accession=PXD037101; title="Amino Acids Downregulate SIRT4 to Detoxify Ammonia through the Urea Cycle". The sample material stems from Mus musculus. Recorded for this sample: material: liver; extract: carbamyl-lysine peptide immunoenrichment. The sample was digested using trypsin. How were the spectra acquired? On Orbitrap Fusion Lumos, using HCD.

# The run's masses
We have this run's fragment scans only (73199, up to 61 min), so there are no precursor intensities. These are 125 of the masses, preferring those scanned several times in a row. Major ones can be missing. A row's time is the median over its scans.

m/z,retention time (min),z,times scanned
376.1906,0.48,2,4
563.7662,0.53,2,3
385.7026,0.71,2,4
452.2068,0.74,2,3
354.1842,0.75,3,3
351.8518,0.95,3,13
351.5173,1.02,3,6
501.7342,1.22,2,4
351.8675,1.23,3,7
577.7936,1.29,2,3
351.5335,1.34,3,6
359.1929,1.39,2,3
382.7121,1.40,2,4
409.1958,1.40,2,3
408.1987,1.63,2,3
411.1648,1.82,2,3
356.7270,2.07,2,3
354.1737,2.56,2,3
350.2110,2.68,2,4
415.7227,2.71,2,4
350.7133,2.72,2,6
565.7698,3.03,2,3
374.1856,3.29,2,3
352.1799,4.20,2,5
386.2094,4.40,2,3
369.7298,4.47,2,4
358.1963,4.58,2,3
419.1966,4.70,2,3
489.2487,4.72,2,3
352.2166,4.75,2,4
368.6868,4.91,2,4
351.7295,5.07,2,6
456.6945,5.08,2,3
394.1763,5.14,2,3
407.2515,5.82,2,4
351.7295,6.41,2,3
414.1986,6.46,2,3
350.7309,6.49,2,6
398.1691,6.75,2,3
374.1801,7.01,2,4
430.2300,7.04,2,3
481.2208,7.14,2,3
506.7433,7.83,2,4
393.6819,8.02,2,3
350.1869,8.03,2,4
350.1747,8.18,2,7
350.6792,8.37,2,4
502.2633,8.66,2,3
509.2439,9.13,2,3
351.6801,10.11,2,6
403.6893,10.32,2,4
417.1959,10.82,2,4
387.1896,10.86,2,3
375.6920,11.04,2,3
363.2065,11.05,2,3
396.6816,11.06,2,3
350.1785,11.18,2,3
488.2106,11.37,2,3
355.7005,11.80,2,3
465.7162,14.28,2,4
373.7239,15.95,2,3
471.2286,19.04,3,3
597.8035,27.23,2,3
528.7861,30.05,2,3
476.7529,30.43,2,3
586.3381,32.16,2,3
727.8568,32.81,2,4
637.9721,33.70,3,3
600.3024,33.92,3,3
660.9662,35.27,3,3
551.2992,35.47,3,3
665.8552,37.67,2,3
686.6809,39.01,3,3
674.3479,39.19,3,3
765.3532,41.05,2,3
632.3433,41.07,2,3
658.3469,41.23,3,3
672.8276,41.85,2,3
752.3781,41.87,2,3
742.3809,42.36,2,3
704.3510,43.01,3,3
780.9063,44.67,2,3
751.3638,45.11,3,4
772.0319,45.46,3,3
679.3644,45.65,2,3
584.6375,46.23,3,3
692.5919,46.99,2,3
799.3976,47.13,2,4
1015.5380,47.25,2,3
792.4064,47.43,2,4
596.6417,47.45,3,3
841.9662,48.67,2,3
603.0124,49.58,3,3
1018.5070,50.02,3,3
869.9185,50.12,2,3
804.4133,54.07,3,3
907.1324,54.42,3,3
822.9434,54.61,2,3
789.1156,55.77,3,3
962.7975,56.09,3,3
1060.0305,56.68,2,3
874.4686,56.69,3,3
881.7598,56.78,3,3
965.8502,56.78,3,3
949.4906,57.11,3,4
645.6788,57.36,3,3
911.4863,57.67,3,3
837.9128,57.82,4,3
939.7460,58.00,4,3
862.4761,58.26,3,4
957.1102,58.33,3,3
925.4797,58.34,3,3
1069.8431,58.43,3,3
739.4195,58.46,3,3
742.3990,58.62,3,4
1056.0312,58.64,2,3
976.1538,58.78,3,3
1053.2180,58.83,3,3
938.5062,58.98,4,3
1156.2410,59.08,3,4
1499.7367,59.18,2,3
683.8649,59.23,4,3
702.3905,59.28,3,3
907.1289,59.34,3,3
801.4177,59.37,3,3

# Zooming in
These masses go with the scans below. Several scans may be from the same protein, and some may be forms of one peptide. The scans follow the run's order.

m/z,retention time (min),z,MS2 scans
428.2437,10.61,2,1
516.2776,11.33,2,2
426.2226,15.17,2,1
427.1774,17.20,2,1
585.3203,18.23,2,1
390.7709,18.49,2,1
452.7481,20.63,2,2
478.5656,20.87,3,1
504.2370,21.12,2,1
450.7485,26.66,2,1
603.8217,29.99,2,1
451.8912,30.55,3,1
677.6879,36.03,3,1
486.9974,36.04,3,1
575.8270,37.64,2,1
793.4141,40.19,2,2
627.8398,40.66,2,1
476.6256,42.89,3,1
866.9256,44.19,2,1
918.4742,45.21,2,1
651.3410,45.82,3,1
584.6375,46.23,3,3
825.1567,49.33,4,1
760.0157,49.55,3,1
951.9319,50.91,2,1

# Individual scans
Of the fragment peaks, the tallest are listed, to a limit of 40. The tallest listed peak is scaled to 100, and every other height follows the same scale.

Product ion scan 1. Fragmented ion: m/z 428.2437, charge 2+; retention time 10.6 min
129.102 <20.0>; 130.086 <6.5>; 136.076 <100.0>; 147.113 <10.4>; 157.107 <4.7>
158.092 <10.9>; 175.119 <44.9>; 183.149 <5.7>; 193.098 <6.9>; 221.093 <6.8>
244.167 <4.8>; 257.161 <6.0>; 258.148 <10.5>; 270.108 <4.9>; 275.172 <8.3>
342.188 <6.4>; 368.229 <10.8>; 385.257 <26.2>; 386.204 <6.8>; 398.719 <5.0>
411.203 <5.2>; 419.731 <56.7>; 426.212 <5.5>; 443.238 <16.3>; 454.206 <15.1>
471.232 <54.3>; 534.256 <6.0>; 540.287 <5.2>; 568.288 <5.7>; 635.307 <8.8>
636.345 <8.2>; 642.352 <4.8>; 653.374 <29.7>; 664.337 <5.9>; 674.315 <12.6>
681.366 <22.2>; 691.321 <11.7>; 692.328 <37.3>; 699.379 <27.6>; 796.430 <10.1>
Candidate: RGQEPLR
Estimated confidence: 0.99
From: Bcl-2-like protein 13 (Bcl2l13, P59017)
Identified fragments: 157.107: y1-H2O, 158.092: y1-NH3, 175.119: y1, 342.188: b3, 368.229: y3-NH3, 385.257: y3, 419.731: parent-NH3²⁺, 443.238: a4, 454.206: b4-NH3, 471.232: b4, 540.287: a5, 568.288: b5, 642.352: y5, 653.374: a6, 664.337: b6-NH3, 681.366: b6, 699.379: y6

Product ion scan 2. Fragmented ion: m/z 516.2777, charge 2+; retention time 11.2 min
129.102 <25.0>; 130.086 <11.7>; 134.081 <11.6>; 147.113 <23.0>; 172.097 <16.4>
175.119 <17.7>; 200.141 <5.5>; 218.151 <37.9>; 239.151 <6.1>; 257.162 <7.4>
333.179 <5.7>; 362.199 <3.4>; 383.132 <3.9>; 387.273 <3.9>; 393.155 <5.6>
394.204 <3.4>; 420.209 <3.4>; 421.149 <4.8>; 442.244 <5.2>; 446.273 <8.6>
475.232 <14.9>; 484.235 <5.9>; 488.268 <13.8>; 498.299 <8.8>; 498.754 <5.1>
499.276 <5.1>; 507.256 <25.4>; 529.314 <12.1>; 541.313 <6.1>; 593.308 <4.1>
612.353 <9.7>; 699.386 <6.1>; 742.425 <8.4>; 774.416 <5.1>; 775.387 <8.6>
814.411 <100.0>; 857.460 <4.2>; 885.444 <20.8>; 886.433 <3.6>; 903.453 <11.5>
Candidate: VRGEVASDAK
Estimated confidence: 0.99
From: Galectin-1 (Lgals1, P16045)
Identified fragments: 129.102: y1-H2O, 130.086: y1-NH3, 147.113: y1, 200.141: y2-H2O, 218.151: y2, 239.151: b2-NH3, 333.179: y3, 420.209: y4, 442.244: b4, 541.313: b5, 612.353: b6, 699.386: b7, 814.411: b8, 885.444: b9

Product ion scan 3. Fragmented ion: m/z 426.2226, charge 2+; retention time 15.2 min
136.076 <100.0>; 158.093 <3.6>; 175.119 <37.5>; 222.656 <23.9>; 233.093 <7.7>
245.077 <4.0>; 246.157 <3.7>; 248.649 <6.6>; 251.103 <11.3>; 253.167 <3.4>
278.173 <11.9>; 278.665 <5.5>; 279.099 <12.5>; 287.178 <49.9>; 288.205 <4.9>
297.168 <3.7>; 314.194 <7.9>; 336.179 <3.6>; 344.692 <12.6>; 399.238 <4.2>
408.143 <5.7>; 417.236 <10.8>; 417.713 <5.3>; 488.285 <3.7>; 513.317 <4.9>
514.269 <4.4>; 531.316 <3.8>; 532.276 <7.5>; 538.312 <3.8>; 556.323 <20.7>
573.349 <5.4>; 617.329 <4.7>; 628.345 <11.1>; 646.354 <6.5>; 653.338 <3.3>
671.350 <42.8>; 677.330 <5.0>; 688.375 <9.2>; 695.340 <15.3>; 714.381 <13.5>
Candidate: HPELEAR
Estimated confidence: 0.98
From: EKC/KEOPS complex subunit Tp53rkb (Tp53rkb, Q99PW4)
Identified fragments: 158.093: y1-NH3, 175.119: y1, 246.157: y2, 417.713: parent-NH3²⁺, 488.285: y4, 617.329: y5, 677.330: b6, 714.381: y6

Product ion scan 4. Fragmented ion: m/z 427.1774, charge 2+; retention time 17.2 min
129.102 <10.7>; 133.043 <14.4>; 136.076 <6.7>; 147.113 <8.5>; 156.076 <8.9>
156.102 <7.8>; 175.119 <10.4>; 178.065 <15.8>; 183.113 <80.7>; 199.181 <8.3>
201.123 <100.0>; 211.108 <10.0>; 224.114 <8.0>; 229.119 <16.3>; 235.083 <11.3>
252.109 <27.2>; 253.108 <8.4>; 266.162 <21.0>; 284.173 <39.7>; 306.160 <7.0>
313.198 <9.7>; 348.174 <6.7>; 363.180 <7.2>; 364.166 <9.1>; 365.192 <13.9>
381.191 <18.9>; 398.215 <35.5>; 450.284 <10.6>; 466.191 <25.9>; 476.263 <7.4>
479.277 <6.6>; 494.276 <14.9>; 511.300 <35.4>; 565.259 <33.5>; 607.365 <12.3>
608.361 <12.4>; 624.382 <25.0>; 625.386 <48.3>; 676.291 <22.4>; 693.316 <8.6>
Candidate: unassigned

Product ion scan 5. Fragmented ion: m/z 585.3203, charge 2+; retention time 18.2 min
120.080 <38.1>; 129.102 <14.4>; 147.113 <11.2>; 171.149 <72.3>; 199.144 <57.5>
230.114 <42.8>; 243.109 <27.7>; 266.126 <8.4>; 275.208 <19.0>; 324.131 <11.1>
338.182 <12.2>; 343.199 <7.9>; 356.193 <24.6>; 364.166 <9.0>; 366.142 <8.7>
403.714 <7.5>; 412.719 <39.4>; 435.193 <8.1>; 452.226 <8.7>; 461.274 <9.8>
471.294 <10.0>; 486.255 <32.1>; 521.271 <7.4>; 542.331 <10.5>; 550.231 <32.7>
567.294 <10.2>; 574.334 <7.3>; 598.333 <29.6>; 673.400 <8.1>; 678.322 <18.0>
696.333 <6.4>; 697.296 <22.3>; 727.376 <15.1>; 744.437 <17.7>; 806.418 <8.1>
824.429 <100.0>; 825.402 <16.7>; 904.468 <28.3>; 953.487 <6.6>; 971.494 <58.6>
Candidate: VVFPEHADKK
Estimated confidence: 0.99
From: FGGY carbohydrate kinase domain-containing protein (Fggy, A2AJL3)
Identified fragments: 120.080: Imm-F, 129.102: y1-H2O, 147.113: y1, 171.149: a2, 199.144: b2, 275.208: y2, 324.131: int. HAD, 364.166: int. PEH, 403.714: y7-H2O²⁺, 412.719: y7²⁺, 452.226: int. HADK, 461.274: y4, 486.255: y8²⁺, 550.231: int. PEHAD, 598.333: y5, 678.322: int. PEHADK, 727.376: y6, 806.418: y7-H2O, 824.429: y7, 953.487: y8-H2O, 971.494: y8

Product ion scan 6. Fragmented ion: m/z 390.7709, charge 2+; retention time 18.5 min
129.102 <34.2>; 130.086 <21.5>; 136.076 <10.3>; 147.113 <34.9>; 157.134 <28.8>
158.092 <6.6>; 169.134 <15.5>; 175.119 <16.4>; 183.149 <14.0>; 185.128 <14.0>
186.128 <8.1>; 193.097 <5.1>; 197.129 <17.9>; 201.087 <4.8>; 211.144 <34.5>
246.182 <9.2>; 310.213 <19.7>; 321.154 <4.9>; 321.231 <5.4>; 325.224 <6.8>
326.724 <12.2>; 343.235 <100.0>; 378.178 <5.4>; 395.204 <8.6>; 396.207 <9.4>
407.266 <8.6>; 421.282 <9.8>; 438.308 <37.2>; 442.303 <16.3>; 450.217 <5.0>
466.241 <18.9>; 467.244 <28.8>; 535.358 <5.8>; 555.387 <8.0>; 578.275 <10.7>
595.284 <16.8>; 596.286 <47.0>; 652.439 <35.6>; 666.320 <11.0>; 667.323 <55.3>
Candidate: KPLVPVK
Estimated confidence: 0.99
From: Sulfotransferase 1A1 (Sult1a1, P52840)
Identified fragments: 129.102: y1-H2O, 130.086: y1-NH3, 147.113: y1, 169.134: int. VP-CO, 197.129: int. VP, 211.144: b4-NH3²⁺, 246.182: y2, 310.213: int. PLV, 321.231: b3-H2O, 325.224: y3-H2O, 326.724: y6²⁺, 343.235: y3, 407.266: int. PLVP, 421.282: b4-NH3, 438.308: b4, 442.303: y4, 535.358: b5, 555.387: y5, 652.439: y6
Probably mixed in: LAEAGYR, charge 2, m/z 390.21; its peaks: 175.119: y1, 185.128: b2, 395.204: y3, 466.241: y4, 595.284: y5, 666.320: y6

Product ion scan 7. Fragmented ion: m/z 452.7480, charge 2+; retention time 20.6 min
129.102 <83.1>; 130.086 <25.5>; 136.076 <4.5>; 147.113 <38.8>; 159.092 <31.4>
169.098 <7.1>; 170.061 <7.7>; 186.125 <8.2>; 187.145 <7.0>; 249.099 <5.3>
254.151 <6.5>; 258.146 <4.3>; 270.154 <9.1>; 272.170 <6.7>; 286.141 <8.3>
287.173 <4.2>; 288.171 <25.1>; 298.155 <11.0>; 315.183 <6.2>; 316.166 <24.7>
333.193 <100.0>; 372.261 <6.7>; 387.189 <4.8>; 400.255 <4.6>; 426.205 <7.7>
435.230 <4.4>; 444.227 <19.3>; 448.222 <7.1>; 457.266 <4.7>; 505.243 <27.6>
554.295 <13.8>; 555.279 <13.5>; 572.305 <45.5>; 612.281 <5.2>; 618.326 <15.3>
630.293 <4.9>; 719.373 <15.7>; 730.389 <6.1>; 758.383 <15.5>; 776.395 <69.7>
Candidate: KGTIGDWK
Estimated confidence: 0.99
From: Sulfotransferase 1A1 (Sult1a1, P52840) (or a close relative)
Identified fragments: 129.102: y1-H2O, 130.086: y1-NH3, 147.113: y1, 159.092: Imm-W, 169.098: b2-NH3, 186.125: b2, 286.141: int. IGD, 287.173: b3, 315.183: y2-H2O, 316.166: y2-NH3, 333.193: y2, 372.261: a4, 387.189: int. TIGD, 400.255: b4, 448.222: y3, 505.243: y4, 554.295: b6-H2O, 555.279: b6-NH3, 572.305: b6, 618.326: y5, 719.373: y6, 730.389: a7, 758.383: b7, 776.395: y7

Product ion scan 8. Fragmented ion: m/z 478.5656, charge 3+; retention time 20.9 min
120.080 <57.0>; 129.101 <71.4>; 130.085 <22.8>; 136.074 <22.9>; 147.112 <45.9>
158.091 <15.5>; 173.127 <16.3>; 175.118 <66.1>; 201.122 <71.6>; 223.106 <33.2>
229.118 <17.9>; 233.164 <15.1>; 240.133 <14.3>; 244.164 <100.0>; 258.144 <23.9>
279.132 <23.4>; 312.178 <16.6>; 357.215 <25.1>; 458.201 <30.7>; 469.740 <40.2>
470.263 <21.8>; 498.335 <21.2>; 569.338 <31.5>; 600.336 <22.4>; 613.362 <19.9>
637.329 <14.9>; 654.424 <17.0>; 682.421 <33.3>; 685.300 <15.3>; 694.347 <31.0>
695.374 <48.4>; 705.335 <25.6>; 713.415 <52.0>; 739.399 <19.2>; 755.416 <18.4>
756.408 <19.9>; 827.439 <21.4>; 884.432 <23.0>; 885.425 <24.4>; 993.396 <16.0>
Candidate: DIVLNGHEDEHR
Estimated confidence: 0.90
From: 3 beta-hydroxysteroid dehydrogenase/Delta 5-->4-isomerase type 3 (Hsd3b3, P26150)
Identified fragments: 158.091: y1-NH3, 175.118: y1, 201.122: a2, 229.118: b2, 312.178: y2, 685.300: y5, 993.396: y8

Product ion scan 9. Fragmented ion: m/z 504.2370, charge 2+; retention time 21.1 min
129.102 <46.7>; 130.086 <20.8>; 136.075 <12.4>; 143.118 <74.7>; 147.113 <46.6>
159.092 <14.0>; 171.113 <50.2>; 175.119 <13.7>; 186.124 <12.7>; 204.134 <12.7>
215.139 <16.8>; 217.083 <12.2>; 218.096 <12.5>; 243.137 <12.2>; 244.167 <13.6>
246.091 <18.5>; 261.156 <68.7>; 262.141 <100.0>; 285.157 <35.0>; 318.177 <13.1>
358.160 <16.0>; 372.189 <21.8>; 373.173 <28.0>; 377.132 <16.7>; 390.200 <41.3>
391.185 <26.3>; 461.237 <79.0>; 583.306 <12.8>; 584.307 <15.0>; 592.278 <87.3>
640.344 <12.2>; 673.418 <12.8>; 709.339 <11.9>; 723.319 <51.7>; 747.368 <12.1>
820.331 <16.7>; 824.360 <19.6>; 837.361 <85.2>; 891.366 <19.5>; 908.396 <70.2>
Candidate: VANMMAEGGK
Estimated confidence: 0.99
From: Phospholipase B-like 1 (Plbd1, Q8VCI0)
Identified fragments: 129.102: y1-H2O, 130.086: y1-NH3, 143.118: a2, 147.113: y1, 171.113: b2, 186.124: y2-H2O, 204.134: y2, 218.096: int. NM-CO, 246.091: int. NM, 261.156: y3, 285.157: b3, 372.189: y4-H2O, 373.173: y4-NH3, 377.132: int. NMM, 390.200: y4, 461.237: y5, 592.278: y6, 723.319: y7, 820.331: y8-NH3, 837.361: y8, 891.366: y9-NH3, 908.396: y9

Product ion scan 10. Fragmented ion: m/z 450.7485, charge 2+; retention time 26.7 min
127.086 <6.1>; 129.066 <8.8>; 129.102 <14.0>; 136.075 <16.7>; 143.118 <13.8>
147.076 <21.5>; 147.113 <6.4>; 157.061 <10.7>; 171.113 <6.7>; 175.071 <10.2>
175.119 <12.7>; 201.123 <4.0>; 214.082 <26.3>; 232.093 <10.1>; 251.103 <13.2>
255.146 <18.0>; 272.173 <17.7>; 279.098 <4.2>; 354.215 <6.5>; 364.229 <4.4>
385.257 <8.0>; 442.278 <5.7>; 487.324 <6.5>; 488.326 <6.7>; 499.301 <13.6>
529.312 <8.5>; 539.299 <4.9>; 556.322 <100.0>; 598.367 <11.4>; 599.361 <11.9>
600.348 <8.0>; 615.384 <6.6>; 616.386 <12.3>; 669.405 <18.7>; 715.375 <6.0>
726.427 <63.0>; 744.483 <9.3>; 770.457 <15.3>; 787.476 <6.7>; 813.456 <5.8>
Candidate: SSLTSHLR
Estimated confidence: 0.90
From: Uncharacterized protein (Zfp747l1, Q8K0G4)
Identified fragments: 147.076: a2, 157.061: b2-H2O, 175.071: b2, 175.119: y1, 726.427: y6, 813.456: y7

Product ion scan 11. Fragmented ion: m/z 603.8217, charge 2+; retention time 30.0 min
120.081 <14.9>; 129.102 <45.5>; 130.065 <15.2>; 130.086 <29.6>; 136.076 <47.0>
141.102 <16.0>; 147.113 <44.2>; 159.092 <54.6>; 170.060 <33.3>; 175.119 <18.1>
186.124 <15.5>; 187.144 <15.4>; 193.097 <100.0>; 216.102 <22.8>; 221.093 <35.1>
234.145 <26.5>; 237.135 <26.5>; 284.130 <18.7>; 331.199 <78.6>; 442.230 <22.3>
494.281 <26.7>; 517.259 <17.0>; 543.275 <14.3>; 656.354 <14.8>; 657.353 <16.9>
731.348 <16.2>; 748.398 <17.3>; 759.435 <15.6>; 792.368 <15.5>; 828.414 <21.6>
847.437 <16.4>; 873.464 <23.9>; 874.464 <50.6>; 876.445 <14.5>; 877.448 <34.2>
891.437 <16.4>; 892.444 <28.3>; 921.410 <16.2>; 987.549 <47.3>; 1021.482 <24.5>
Candidate: unknown

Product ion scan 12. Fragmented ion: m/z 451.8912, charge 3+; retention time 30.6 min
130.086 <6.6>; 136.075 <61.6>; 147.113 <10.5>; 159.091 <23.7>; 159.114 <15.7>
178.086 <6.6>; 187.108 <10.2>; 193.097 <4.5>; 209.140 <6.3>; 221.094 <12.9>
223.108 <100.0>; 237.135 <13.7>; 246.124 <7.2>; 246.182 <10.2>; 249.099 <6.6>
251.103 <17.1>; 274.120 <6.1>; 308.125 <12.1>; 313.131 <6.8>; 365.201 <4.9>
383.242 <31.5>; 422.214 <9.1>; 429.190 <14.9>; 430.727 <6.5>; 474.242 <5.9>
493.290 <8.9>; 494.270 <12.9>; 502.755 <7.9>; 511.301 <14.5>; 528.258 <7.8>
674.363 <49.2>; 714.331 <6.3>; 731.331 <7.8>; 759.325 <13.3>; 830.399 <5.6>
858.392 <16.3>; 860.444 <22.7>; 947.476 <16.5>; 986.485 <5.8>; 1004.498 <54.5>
Candidate: VSYGSWYQHVK
Estimated confidence: 0.99
From: Sulfotransferase 1A1 (Sult1a1, P52840)
Identified fragments: 130.086: y1-NH3, 136.075: Imm-Y, 147.113: y1, 159.091: Imm-W, 159.114: a2, 187.108: b2, 193.097: int. YG-CO, 209.140: int. HV-CO, 221.094: int. YG, 223.108: int. SY-CO, 237.135: int. HV, 246.124: int. SW-CO, 246.182: y2, 251.103: int. SY, 274.120: int. SW, 308.125: int. SYG, 383.242: y3, 422.214: y6-NH3²⁺, 429.190: int. YQH, 430.727: y6²⁺, 474.242: y7²⁺, 493.290: y4-H2O, 494.270: y4-NH3, 502.755: y8²⁺, 511.301: y4, 528.258: int. YQHV, 674.363: y5, 860.444: y6, 947.476: y7, 986.485: y8-H2O, 1004.498: y8

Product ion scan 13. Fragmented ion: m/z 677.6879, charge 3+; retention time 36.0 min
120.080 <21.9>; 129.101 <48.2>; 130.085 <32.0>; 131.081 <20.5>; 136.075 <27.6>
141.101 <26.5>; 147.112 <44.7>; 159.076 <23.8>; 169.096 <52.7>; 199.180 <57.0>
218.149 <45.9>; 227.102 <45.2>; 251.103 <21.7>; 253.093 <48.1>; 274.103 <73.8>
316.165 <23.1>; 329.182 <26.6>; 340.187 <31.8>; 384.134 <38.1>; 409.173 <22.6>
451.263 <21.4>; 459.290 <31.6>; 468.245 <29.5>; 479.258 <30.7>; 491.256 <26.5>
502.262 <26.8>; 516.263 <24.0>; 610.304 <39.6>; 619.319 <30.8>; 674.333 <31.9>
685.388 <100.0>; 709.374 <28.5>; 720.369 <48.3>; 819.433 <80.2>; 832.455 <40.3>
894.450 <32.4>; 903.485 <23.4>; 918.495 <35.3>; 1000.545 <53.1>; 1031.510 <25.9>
Candidate: LIDHMVQGHPAFPELQAK
Estimated confidence: 0.99
From: FGGY carbohydrate kinase domain-containing protein (Fggy, A2AJL3)
Identified fragments: 120.080: Imm-F, 129.101: y1-H2O, 130.085: y1-NH3, 141.101: int. PA-CO, 147.112: y1, 169.096: int. PA, 199.180: a2, 218.149: y2, 227.102: int. PE, 253.093: int. DH, 316.165: int. PAF, 329.182: y3-NH3, 340.187: int. PEL, 384.134: int. DHM, 451.263: a4, 459.290: y4, 468.245: int. PELQ, 479.258: b4, 516.263: b9²⁺, 610.304: b5, 685.388: y6, 709.374: b6, 819.433: b7-H2O, 832.455: y7, 894.450: b8, 903.485: y8, 1000.545: y9, 1031.510: b9

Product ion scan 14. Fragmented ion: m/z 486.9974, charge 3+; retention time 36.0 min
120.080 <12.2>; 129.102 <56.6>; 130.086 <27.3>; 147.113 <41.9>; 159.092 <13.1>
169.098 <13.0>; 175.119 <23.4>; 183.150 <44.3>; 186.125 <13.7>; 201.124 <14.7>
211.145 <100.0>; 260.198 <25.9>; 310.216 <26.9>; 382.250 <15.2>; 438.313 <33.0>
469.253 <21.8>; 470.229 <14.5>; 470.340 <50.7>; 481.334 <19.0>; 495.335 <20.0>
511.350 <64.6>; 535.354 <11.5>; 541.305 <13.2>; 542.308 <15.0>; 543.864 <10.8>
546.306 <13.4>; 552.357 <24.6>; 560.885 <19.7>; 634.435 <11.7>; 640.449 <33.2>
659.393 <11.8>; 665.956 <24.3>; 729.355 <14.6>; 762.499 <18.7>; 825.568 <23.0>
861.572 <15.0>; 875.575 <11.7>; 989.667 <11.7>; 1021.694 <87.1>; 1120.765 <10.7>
Compared with scan 6, the neutral mass is about 678.44 Da heavier. Shared peaks include scan 6's b4 and y1. Moved by the same mass, divided by the ion's charge: scan 6's y3 to 1021.694 (y9 here), y4 to 1120.765 (y10 here), y6²⁺ to 665.956 (y12²⁺ here).
Candidate: KPLVPVK[Carbamidomethyl]GIPLIK
Estimated confidence: 0.75
From: Sulfotransferase 1A1 (Sult1a1, P52840), if the peptide is right
Identified fragments: 130.086: y1-NH3, 147.113: y1, 211.145: b4-NH3²⁺, 260.198: y2, 310.216: int. PLV, 382.250: int. PVK[Carbamidomethyl], 438.313: b4, 470.340: y4, 481.334: parent-NH3³⁺, 495.335: b9²⁺, 511.350: y9²⁺, 535.354: b10-NH3²⁺, 543.864: b10²⁺, 552.357: int. PVK[Carbamidomethyl]GI, 560.885: y10²⁺, 634.435: b6, 640.449: y6, 665.956: y12²⁺, 825.568: y7, 989.667: b9, 1021.694: y9, 1120.765: y10

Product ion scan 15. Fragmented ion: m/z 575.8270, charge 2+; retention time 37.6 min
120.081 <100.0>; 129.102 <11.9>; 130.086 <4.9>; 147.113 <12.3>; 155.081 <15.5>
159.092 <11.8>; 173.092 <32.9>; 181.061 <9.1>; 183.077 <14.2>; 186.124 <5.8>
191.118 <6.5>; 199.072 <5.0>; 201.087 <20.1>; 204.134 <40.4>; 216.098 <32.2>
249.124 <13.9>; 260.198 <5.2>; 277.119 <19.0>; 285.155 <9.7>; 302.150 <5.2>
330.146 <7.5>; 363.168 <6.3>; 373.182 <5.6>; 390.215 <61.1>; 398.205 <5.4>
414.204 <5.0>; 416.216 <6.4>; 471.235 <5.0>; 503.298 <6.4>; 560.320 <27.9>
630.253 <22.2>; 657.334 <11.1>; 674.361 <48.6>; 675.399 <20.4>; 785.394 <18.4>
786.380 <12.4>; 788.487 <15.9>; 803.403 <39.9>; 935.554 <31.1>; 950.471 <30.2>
Candidate: SQFLSNTIIK
Estimated confidence: 0.99
From: 3 beta-hydroxysteroid dehydrogenase/Delta 5-->4-isomerase type 3 (Hsd3b3, P26150)
Identified fragments: 120.081: Imm-F, 129.102: y1-H2O, 130.086: y1-NH3, 147.113: y1, 199.072: b2-NH3, 216.098: b2, 260.198: y2, 363.168: b3, 416.216: int. LSNT, 675.399: y6, 788.487: y7, 935.554: y8
Probably mixed in: EAFENGLWGK, charge 2, m/z 575.78; its peaks: 201.087: b2, 204.134: y2, 390.215: y3, 503.298: y4, 560.320: y5, 674.361: y6, 803.403: y7, 950.471: y8

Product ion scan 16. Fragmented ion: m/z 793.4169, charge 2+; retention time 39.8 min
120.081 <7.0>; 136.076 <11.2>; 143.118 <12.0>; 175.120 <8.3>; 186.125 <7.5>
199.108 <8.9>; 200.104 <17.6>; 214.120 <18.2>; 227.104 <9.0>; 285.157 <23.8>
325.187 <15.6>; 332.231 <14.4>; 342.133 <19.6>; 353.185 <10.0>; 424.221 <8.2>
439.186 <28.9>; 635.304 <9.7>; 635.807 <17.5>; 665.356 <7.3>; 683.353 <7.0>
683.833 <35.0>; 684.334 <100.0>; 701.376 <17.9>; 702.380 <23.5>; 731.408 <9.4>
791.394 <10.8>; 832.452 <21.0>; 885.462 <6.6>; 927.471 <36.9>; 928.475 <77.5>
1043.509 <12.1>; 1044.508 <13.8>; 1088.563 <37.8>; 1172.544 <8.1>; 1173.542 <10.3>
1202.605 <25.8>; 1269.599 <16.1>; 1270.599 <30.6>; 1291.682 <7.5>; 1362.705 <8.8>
Candidate: VNAVNPTVVMTPMGR
Estimated confidence: 0.90
From: L-xylulose reductase (Dcxr, Q91X52)
Identified fragments: 175.120: y1, 186.125: a2, 214.120: b2, 285.157: b3, 791.394: y7, 1088.563: y10, 1202.605: y11

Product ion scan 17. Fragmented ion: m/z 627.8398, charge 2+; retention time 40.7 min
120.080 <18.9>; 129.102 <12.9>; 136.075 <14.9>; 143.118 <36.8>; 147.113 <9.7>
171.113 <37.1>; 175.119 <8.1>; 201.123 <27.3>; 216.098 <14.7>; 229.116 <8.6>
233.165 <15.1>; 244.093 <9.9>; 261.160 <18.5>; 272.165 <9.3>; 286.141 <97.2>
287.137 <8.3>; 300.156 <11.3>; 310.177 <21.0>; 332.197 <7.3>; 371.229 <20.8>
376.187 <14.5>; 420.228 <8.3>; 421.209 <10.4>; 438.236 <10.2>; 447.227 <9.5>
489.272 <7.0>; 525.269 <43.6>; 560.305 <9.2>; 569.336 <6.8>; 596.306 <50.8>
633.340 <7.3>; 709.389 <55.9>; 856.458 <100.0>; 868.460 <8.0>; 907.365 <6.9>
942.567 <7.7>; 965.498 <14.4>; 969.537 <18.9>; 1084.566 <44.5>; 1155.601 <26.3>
Candidate: VADIFLASQYK
Estimated confidence: 0.99
From: Phospholipase B-like 1 (Plbd1, Q8VCI0)
Identified fragments: 120.080: Imm-F, 129.102: y1-H2O, 136.075: Imm-Y, 143.118: a2, 147.113: y1, 171.113: b2, 216.098: int. SQ, 233.165: int. IF-CO, 261.160: int. IF, 286.141: b3, 287.137: int. ASQ, 300.156: int. ADI, 310.177: y2, 332.197: int. FLA, 376.187: int. DIF, 420.228: y3-H2O, 421.209: y3-NH3, 438.236: y3, 447.227: int. ADIF, 489.272: int. DIFL, 525.269: y4, 596.306: y5, 709.389: y6, 856.458: y7, 969.537: y8, 1084.566: y9, 1155.601: y10

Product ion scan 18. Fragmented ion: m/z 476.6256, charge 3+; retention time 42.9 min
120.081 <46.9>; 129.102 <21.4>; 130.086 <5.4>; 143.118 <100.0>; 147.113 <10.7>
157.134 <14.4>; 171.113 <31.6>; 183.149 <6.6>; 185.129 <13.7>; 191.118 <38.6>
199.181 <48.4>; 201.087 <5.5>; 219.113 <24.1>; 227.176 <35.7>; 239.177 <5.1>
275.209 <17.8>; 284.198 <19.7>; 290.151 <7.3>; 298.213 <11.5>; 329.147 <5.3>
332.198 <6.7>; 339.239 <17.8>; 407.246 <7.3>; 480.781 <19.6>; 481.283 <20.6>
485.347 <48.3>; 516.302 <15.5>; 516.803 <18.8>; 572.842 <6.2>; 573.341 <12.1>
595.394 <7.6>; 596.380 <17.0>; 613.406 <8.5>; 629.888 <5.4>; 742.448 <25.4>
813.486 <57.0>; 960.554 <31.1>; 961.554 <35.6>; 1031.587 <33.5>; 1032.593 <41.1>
Candidate: GLLLAFAEQPIKK
Estimated confidence: 0.99
From: FGGY carbohydrate kinase domain-containing protein (Fggy, A2AJL3)
Identified fragments: 120.081: Imm-F, 129.102: y1-H2O, 130.086: y1-NH3, 143.118: a2, 147.113: y1, 157.134: int. LA-CO, 171.113: b2, 185.129: int. LA, 191.118: int. AF-CO, 199.181: int. LL-CO, 201.087: int. AE, 219.113: int. AF, 227.176: int. LL, 275.209: y2, 284.198: b3, 290.151: int. AFA, 298.213: int. LLA, 329.147: int. AEQ, 332.198: int. LAF, 339.239: int. PIK, 407.246: y7²⁺, 480.781: y8²⁺, 481.283: y8²⁺+i, 485.347: y4, 516.302: y9²⁺, 516.803: y9²⁺+i, 572.842: y10²⁺, 596.380: y5-NH3, 613.406: y5, 742.448: y6, 813.486: y7, 960.554: y8, 961.554: y8+i, 1031.587: y9, 1032.593: y9+i

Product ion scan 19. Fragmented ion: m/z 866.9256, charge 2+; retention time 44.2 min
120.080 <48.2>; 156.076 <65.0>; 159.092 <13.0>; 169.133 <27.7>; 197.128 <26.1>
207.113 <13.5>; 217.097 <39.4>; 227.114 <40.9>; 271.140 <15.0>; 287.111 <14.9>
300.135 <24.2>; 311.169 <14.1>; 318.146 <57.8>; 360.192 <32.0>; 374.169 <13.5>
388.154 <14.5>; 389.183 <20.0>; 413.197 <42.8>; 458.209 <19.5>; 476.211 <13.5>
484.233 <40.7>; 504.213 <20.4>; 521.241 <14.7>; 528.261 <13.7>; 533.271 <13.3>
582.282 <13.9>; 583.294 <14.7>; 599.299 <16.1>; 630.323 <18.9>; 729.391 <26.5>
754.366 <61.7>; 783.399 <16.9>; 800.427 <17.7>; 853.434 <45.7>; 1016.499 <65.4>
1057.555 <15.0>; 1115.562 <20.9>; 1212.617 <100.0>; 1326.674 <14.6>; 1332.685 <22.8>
Candidate: FSTANPVYVGNVAWAH
Estimated confidence: 0.99
From: 3 beta-hydroxysteroid dehydrogenase/Delta 5-->4-isomerase type 3 (Hsd3b3, P26150) (or a close relative)
Identified fragments: 120.080: Imm-F, 156.076: y1, 159.092: Imm-W, 169.133: int. PV-CO, 197.128: int. PV, 207.113: a2, 217.097: b2-H2O, 227.114: y2, 271.140: int. VGN, 318.146: b3-H2O, 360.192: int. PVY, 374.169: int. STAN, 389.183: b4-H2O, 413.197: y3, 484.233: y4, 504.213: b5-NH3, 521.241: b5, 583.294: y5, 630.323: int. PVYVGN, 754.366: y7, 853.434: y8, 1016.499: y9, 1115.562: y10, 1212.617: y11, 1326.674: y12

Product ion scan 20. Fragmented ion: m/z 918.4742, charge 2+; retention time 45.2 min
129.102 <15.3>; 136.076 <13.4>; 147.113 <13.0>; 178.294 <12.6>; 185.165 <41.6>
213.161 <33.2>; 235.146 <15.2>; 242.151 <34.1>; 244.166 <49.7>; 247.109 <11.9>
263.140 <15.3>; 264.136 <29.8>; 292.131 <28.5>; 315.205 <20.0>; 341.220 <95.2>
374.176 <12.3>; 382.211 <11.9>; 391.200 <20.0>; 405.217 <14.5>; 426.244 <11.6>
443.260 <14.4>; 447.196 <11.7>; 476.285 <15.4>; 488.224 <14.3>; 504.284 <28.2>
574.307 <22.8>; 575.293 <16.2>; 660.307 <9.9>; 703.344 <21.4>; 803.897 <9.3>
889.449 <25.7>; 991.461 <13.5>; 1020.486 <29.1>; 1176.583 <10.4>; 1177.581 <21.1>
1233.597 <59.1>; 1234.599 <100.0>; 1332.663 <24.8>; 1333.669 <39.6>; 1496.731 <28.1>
Candidate: VLQYVGGVMSVEMQAPK
Estimated confidence: 0.99
From: FGGY carbohydrate kinase domain-containing protein (Fggy, A2AJL3)
Identified fragments: 129.102: y1-H2O, 136.076: Imm-Y, 147.113: y1, 185.165: a2, 213.161: b2, 235.146: int. YV-CO, 242.151: int. LQ, 244.166: y2, 263.140: int. YV, 264.136: int. QY-CO, 292.131: int. QY, 315.205: y3, 341.220: b3, 391.200: int. QYV, 405.217: int. LQY, 443.260: y4, 447.196: int. MSVE, 476.285: a4, 504.284: b4, 574.307: y5, 703.344: y6, 803.897: y15-NH3²⁺, 889.449: y8, 1020.486: y9, 1176.583: y11, 1233.597: y12, 1332.663: y13, 1333.669: y13+i

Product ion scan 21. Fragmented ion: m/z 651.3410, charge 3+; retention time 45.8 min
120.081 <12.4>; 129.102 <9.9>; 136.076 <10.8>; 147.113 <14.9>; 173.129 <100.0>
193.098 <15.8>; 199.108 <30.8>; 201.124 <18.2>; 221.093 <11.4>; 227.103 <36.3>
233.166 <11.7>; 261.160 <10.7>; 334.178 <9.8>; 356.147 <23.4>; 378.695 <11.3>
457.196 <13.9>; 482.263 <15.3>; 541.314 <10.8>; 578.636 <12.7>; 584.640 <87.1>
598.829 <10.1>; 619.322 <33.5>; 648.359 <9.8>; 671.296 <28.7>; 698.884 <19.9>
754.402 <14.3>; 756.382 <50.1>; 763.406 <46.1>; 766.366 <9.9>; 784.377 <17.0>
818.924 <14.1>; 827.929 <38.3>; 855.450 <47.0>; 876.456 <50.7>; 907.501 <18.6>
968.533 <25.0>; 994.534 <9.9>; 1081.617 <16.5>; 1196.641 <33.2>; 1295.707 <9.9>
Candidate: SLPEETVDLIVHHTSFK
Estimated confidence: 0.99
From: Sulfotransferase 1A1 (Sult1a1, P52840)
Identified fragments: 120.081: Imm-F, 129.102: y1-H2O, 147.113: y1, 173.129: a2, 199.108: int. PE-CO, 201.124: b2, 227.103: int. PE, 356.147: int. PEE, 378.695: y6²⁺, 457.196: int. PEET, 482.263: y4, 541.314: y9²⁺, 584.640: y15³⁺, 598.829: y10²⁺, 619.322: y5, 648.359: y11²⁺, 698.884: y12²⁺, 754.402: y13-H2O²⁺, 756.382: b7, 763.406: y13²⁺, 818.924: y14-H2O²⁺, 827.929: y14²⁺, 855.450: y7, 876.456: y15²⁺, 968.533: y8, 1081.617: y9, 1196.641: b11, 1295.707: y11

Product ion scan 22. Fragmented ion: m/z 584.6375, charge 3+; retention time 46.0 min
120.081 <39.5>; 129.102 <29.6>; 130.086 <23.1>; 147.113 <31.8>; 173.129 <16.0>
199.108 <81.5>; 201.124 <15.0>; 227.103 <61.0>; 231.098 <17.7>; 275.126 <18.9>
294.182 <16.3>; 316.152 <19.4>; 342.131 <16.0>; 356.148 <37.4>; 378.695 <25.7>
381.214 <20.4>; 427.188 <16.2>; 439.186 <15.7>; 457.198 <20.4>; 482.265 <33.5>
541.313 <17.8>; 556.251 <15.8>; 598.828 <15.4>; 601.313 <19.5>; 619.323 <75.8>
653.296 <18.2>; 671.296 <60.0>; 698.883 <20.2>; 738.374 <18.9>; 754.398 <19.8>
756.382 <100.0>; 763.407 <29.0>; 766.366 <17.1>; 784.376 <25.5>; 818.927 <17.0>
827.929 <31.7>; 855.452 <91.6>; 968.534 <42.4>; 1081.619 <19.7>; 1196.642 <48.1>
Relative to scan 21, this peptide measures about 200.11 Da lighter. Recurring here: that scan's y7, y8, y9, y9²⁺, y10²⁺, y12²⁺, y13²⁺ and y14²⁺.
Candidate: PEETVDLIVHHTSFK
Estimated confidence: 0.99
From: Sulfotransferase 1A1 (Sult1a1, P52840)
Identified fragments: 120.081: Imm-F, 129.102: y1-H2O, 130.086: y1-NH3, 147.113: y1, 173.129: int. TV-CO, 199.108: a2, 201.124: int. TV, 227.103: b2, 231.098: int. ET, 275.126: int. HH, 294.182: y2, 316.152: int. TVD, 356.148: b3, 378.695: y6²⁺, 381.214: y3, 439.186: b4-H2O, 457.198: b4, 482.265: y4, 541.313: y9²⁺, 598.828: y10²⁺, 601.313: y5-H2O, 619.323: y5, 671.296: b6, 698.883: y12²⁺, 738.374: y6-H2O, 754.398: y13-H2O²⁺, 756.382: y6, 763.407: y13²⁺, 766.366: b7-H2O, 784.376: b7, 818.927: y14-H2O²⁺, 827.929: y14²⁺, 855.452: y7, 968.534: y8, 1081.619: y9, 1196.642: y10

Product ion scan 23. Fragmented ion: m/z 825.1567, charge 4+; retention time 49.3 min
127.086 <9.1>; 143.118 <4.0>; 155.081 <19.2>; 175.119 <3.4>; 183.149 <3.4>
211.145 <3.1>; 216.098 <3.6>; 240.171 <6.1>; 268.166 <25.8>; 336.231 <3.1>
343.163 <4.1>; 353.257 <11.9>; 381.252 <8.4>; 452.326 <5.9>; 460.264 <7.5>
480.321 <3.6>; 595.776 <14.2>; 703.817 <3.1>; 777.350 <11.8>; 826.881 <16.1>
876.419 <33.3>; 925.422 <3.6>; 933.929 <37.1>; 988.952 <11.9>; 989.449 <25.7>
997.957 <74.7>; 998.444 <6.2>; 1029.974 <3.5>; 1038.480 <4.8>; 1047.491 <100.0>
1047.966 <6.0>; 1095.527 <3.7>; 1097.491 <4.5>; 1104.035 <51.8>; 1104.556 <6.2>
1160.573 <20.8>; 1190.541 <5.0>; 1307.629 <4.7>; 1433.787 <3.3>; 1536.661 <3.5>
Candidate: no peptide assigned

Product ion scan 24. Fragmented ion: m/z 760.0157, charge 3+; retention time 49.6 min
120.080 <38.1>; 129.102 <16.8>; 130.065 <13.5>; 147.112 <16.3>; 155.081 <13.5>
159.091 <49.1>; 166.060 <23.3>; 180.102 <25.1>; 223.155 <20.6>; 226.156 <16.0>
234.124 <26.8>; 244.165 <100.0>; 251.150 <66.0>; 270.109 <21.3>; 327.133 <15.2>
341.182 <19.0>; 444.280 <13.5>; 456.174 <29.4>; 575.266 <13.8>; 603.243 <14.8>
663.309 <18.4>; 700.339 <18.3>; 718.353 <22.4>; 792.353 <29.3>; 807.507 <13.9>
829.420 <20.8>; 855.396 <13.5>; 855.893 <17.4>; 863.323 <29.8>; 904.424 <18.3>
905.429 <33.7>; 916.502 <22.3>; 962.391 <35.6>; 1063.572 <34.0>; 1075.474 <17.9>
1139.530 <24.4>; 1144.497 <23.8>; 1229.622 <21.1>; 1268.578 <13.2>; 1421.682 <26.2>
Candidate: LHPDPGTWESFLENFMDGKG via the M+1 peak
Estimated confidence: 0.60
From: a variant or close relative of Sulfotransferase 1A1 (Sult1a1, P52840), if the peptide is right
Identified fragments: 120.080: Imm-F, 159.091: Imm-W, 223.155: a2, 251.150: b2, 270.109: int. DPG, 700.339: b7-H2O, 718.353: b7, 904.424: b8, 905.429: b8+i, 1139.530: y10-H2O

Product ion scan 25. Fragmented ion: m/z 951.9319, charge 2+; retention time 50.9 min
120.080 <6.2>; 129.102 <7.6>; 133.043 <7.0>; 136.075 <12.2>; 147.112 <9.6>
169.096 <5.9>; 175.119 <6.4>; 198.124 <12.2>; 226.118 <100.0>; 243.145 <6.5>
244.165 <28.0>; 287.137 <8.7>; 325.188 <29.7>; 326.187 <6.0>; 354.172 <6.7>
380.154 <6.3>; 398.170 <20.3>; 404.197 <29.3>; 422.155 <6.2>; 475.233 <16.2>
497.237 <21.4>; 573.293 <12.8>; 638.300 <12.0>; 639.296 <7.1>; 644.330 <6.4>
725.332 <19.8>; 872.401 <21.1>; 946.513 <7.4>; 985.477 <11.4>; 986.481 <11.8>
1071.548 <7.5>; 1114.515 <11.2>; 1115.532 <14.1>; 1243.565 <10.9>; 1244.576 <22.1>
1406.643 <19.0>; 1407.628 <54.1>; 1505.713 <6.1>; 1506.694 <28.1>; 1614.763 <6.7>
Candidate: GDPQVYEELFSYAC[Carbamidomethyl]PK
Estimated confidence: 0.99
From: Eukaryotic translation initiation factor 3 subunit L (Eif3l, Q8QZY1)
Identified fragments: 120.080: Imm-F, 129.102: y1-H2O, 133.043: Imm-C(cam), 136.075: Imm-Y, 147.112: y1, 198.124: int. PQ-CO, 226.118: int. PQ, 244.165: y2, 325.188: int. PQV, 380.154: b4-H2O, 398.170: b4, 404.197: y3, 422.155: int. YEE, 475.233: y4, 497.237: b5, 638.300: y5, 725.332: y6, 872.401: y7, 985.477: y8, 986.481: y8+i, 1114.515: y9, 1243.565: y10, 1406.643: y11, 1505.713: y12

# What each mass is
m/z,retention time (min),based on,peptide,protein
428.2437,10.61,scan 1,RGQEPLR,Bcl2l13
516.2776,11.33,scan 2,VRGEVASDAK,Lgals1
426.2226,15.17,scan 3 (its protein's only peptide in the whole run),HPELEAR,Tp53rkb (rests on one peptide)
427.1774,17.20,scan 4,unlabelled,-
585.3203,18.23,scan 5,VVFPEHADKK,Fggy
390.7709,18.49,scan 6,KPLVPVK,Sult1a1
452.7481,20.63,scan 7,KGTIGDWK,Sult1a1 (or a close relative)
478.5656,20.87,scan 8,DIVLNGHEDEHR,Hsd3b3
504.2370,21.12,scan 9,VANMMAEGGK,Plbd1
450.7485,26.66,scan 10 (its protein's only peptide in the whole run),SSLTSHLR,Zfp747l1 (rests on one peptide)
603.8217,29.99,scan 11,unlabelled,-
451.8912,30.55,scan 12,VSYGSWYQHVK,Sult1a1
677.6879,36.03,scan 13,LIDHMVQGHPAFPELQAK,Fggy
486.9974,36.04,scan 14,KPLVPVK[Carbamidomethyl]GIPLIK (uncertain),"Sult1a1, if the peptide is right"
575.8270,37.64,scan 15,SQFLSNTIIK,Hsd3b3
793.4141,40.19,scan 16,VNAVNPTVVMTPMGR,Dcxr
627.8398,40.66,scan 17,VADIFLASQYK,Plbd1
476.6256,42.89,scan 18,GLLLAFAEQPIKK,Fggy
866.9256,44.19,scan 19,FSTANPVYVGNVAWAH,Hsd3b3 (or a close relative)
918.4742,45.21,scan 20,VLQYVGGVMSVEMQAPK,Fggy
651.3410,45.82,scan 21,SLPEETVDLIVHHTSFK,Sult1a1
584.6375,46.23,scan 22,PEETVDLIVHHTSFK,Sult1a1
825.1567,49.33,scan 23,unlabelled,-
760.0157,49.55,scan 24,LHPDPGTWESFLENFMDGKG via the M+1 peak (uncertain),"a variant or close relative of Sult1a1, if the peptide is right"
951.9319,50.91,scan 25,GDPQVYEELFSYAC[Carbamidomethyl]PK,Eif3l

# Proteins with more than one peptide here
- Scans 5, 13, 18 and 20: 4 peptides of FGGY carbohydrate kinase domain-containing protein (Fggy, A2AJL3). These scans cover residues 32-44, 134-150, 338-355 and 517-526 of its 552 residues.
- Scans 6, 7, 12, 21 and 22: 5 peptides of Sulfotransferase 1A1 (Sult1a1, P52840). These scans cover residues 6-12, 163-173, 210-226 and 254-261 of its 291 residues. 1 of the peptides could also come from a close relative. Scans 14 and 24 may belong here too.
- Scans 8, 15 and 19: 3 peptides of 3 beta-hydroxysteroid dehydrogenase/Delta 5-->4-isomerase type 3 (Hsd3b3, P26150). These scans cover residues 136-147, 195-204 and 218-233 of its 373 residues. 1 of the peptides could also come from a close relative.
- Scans 9 and 17: 2 peptides of Phospholipase B-like 1 (Plbd1, Q8VCI0). These scans cover residues 329-338 and 495-505 of its 550 residues.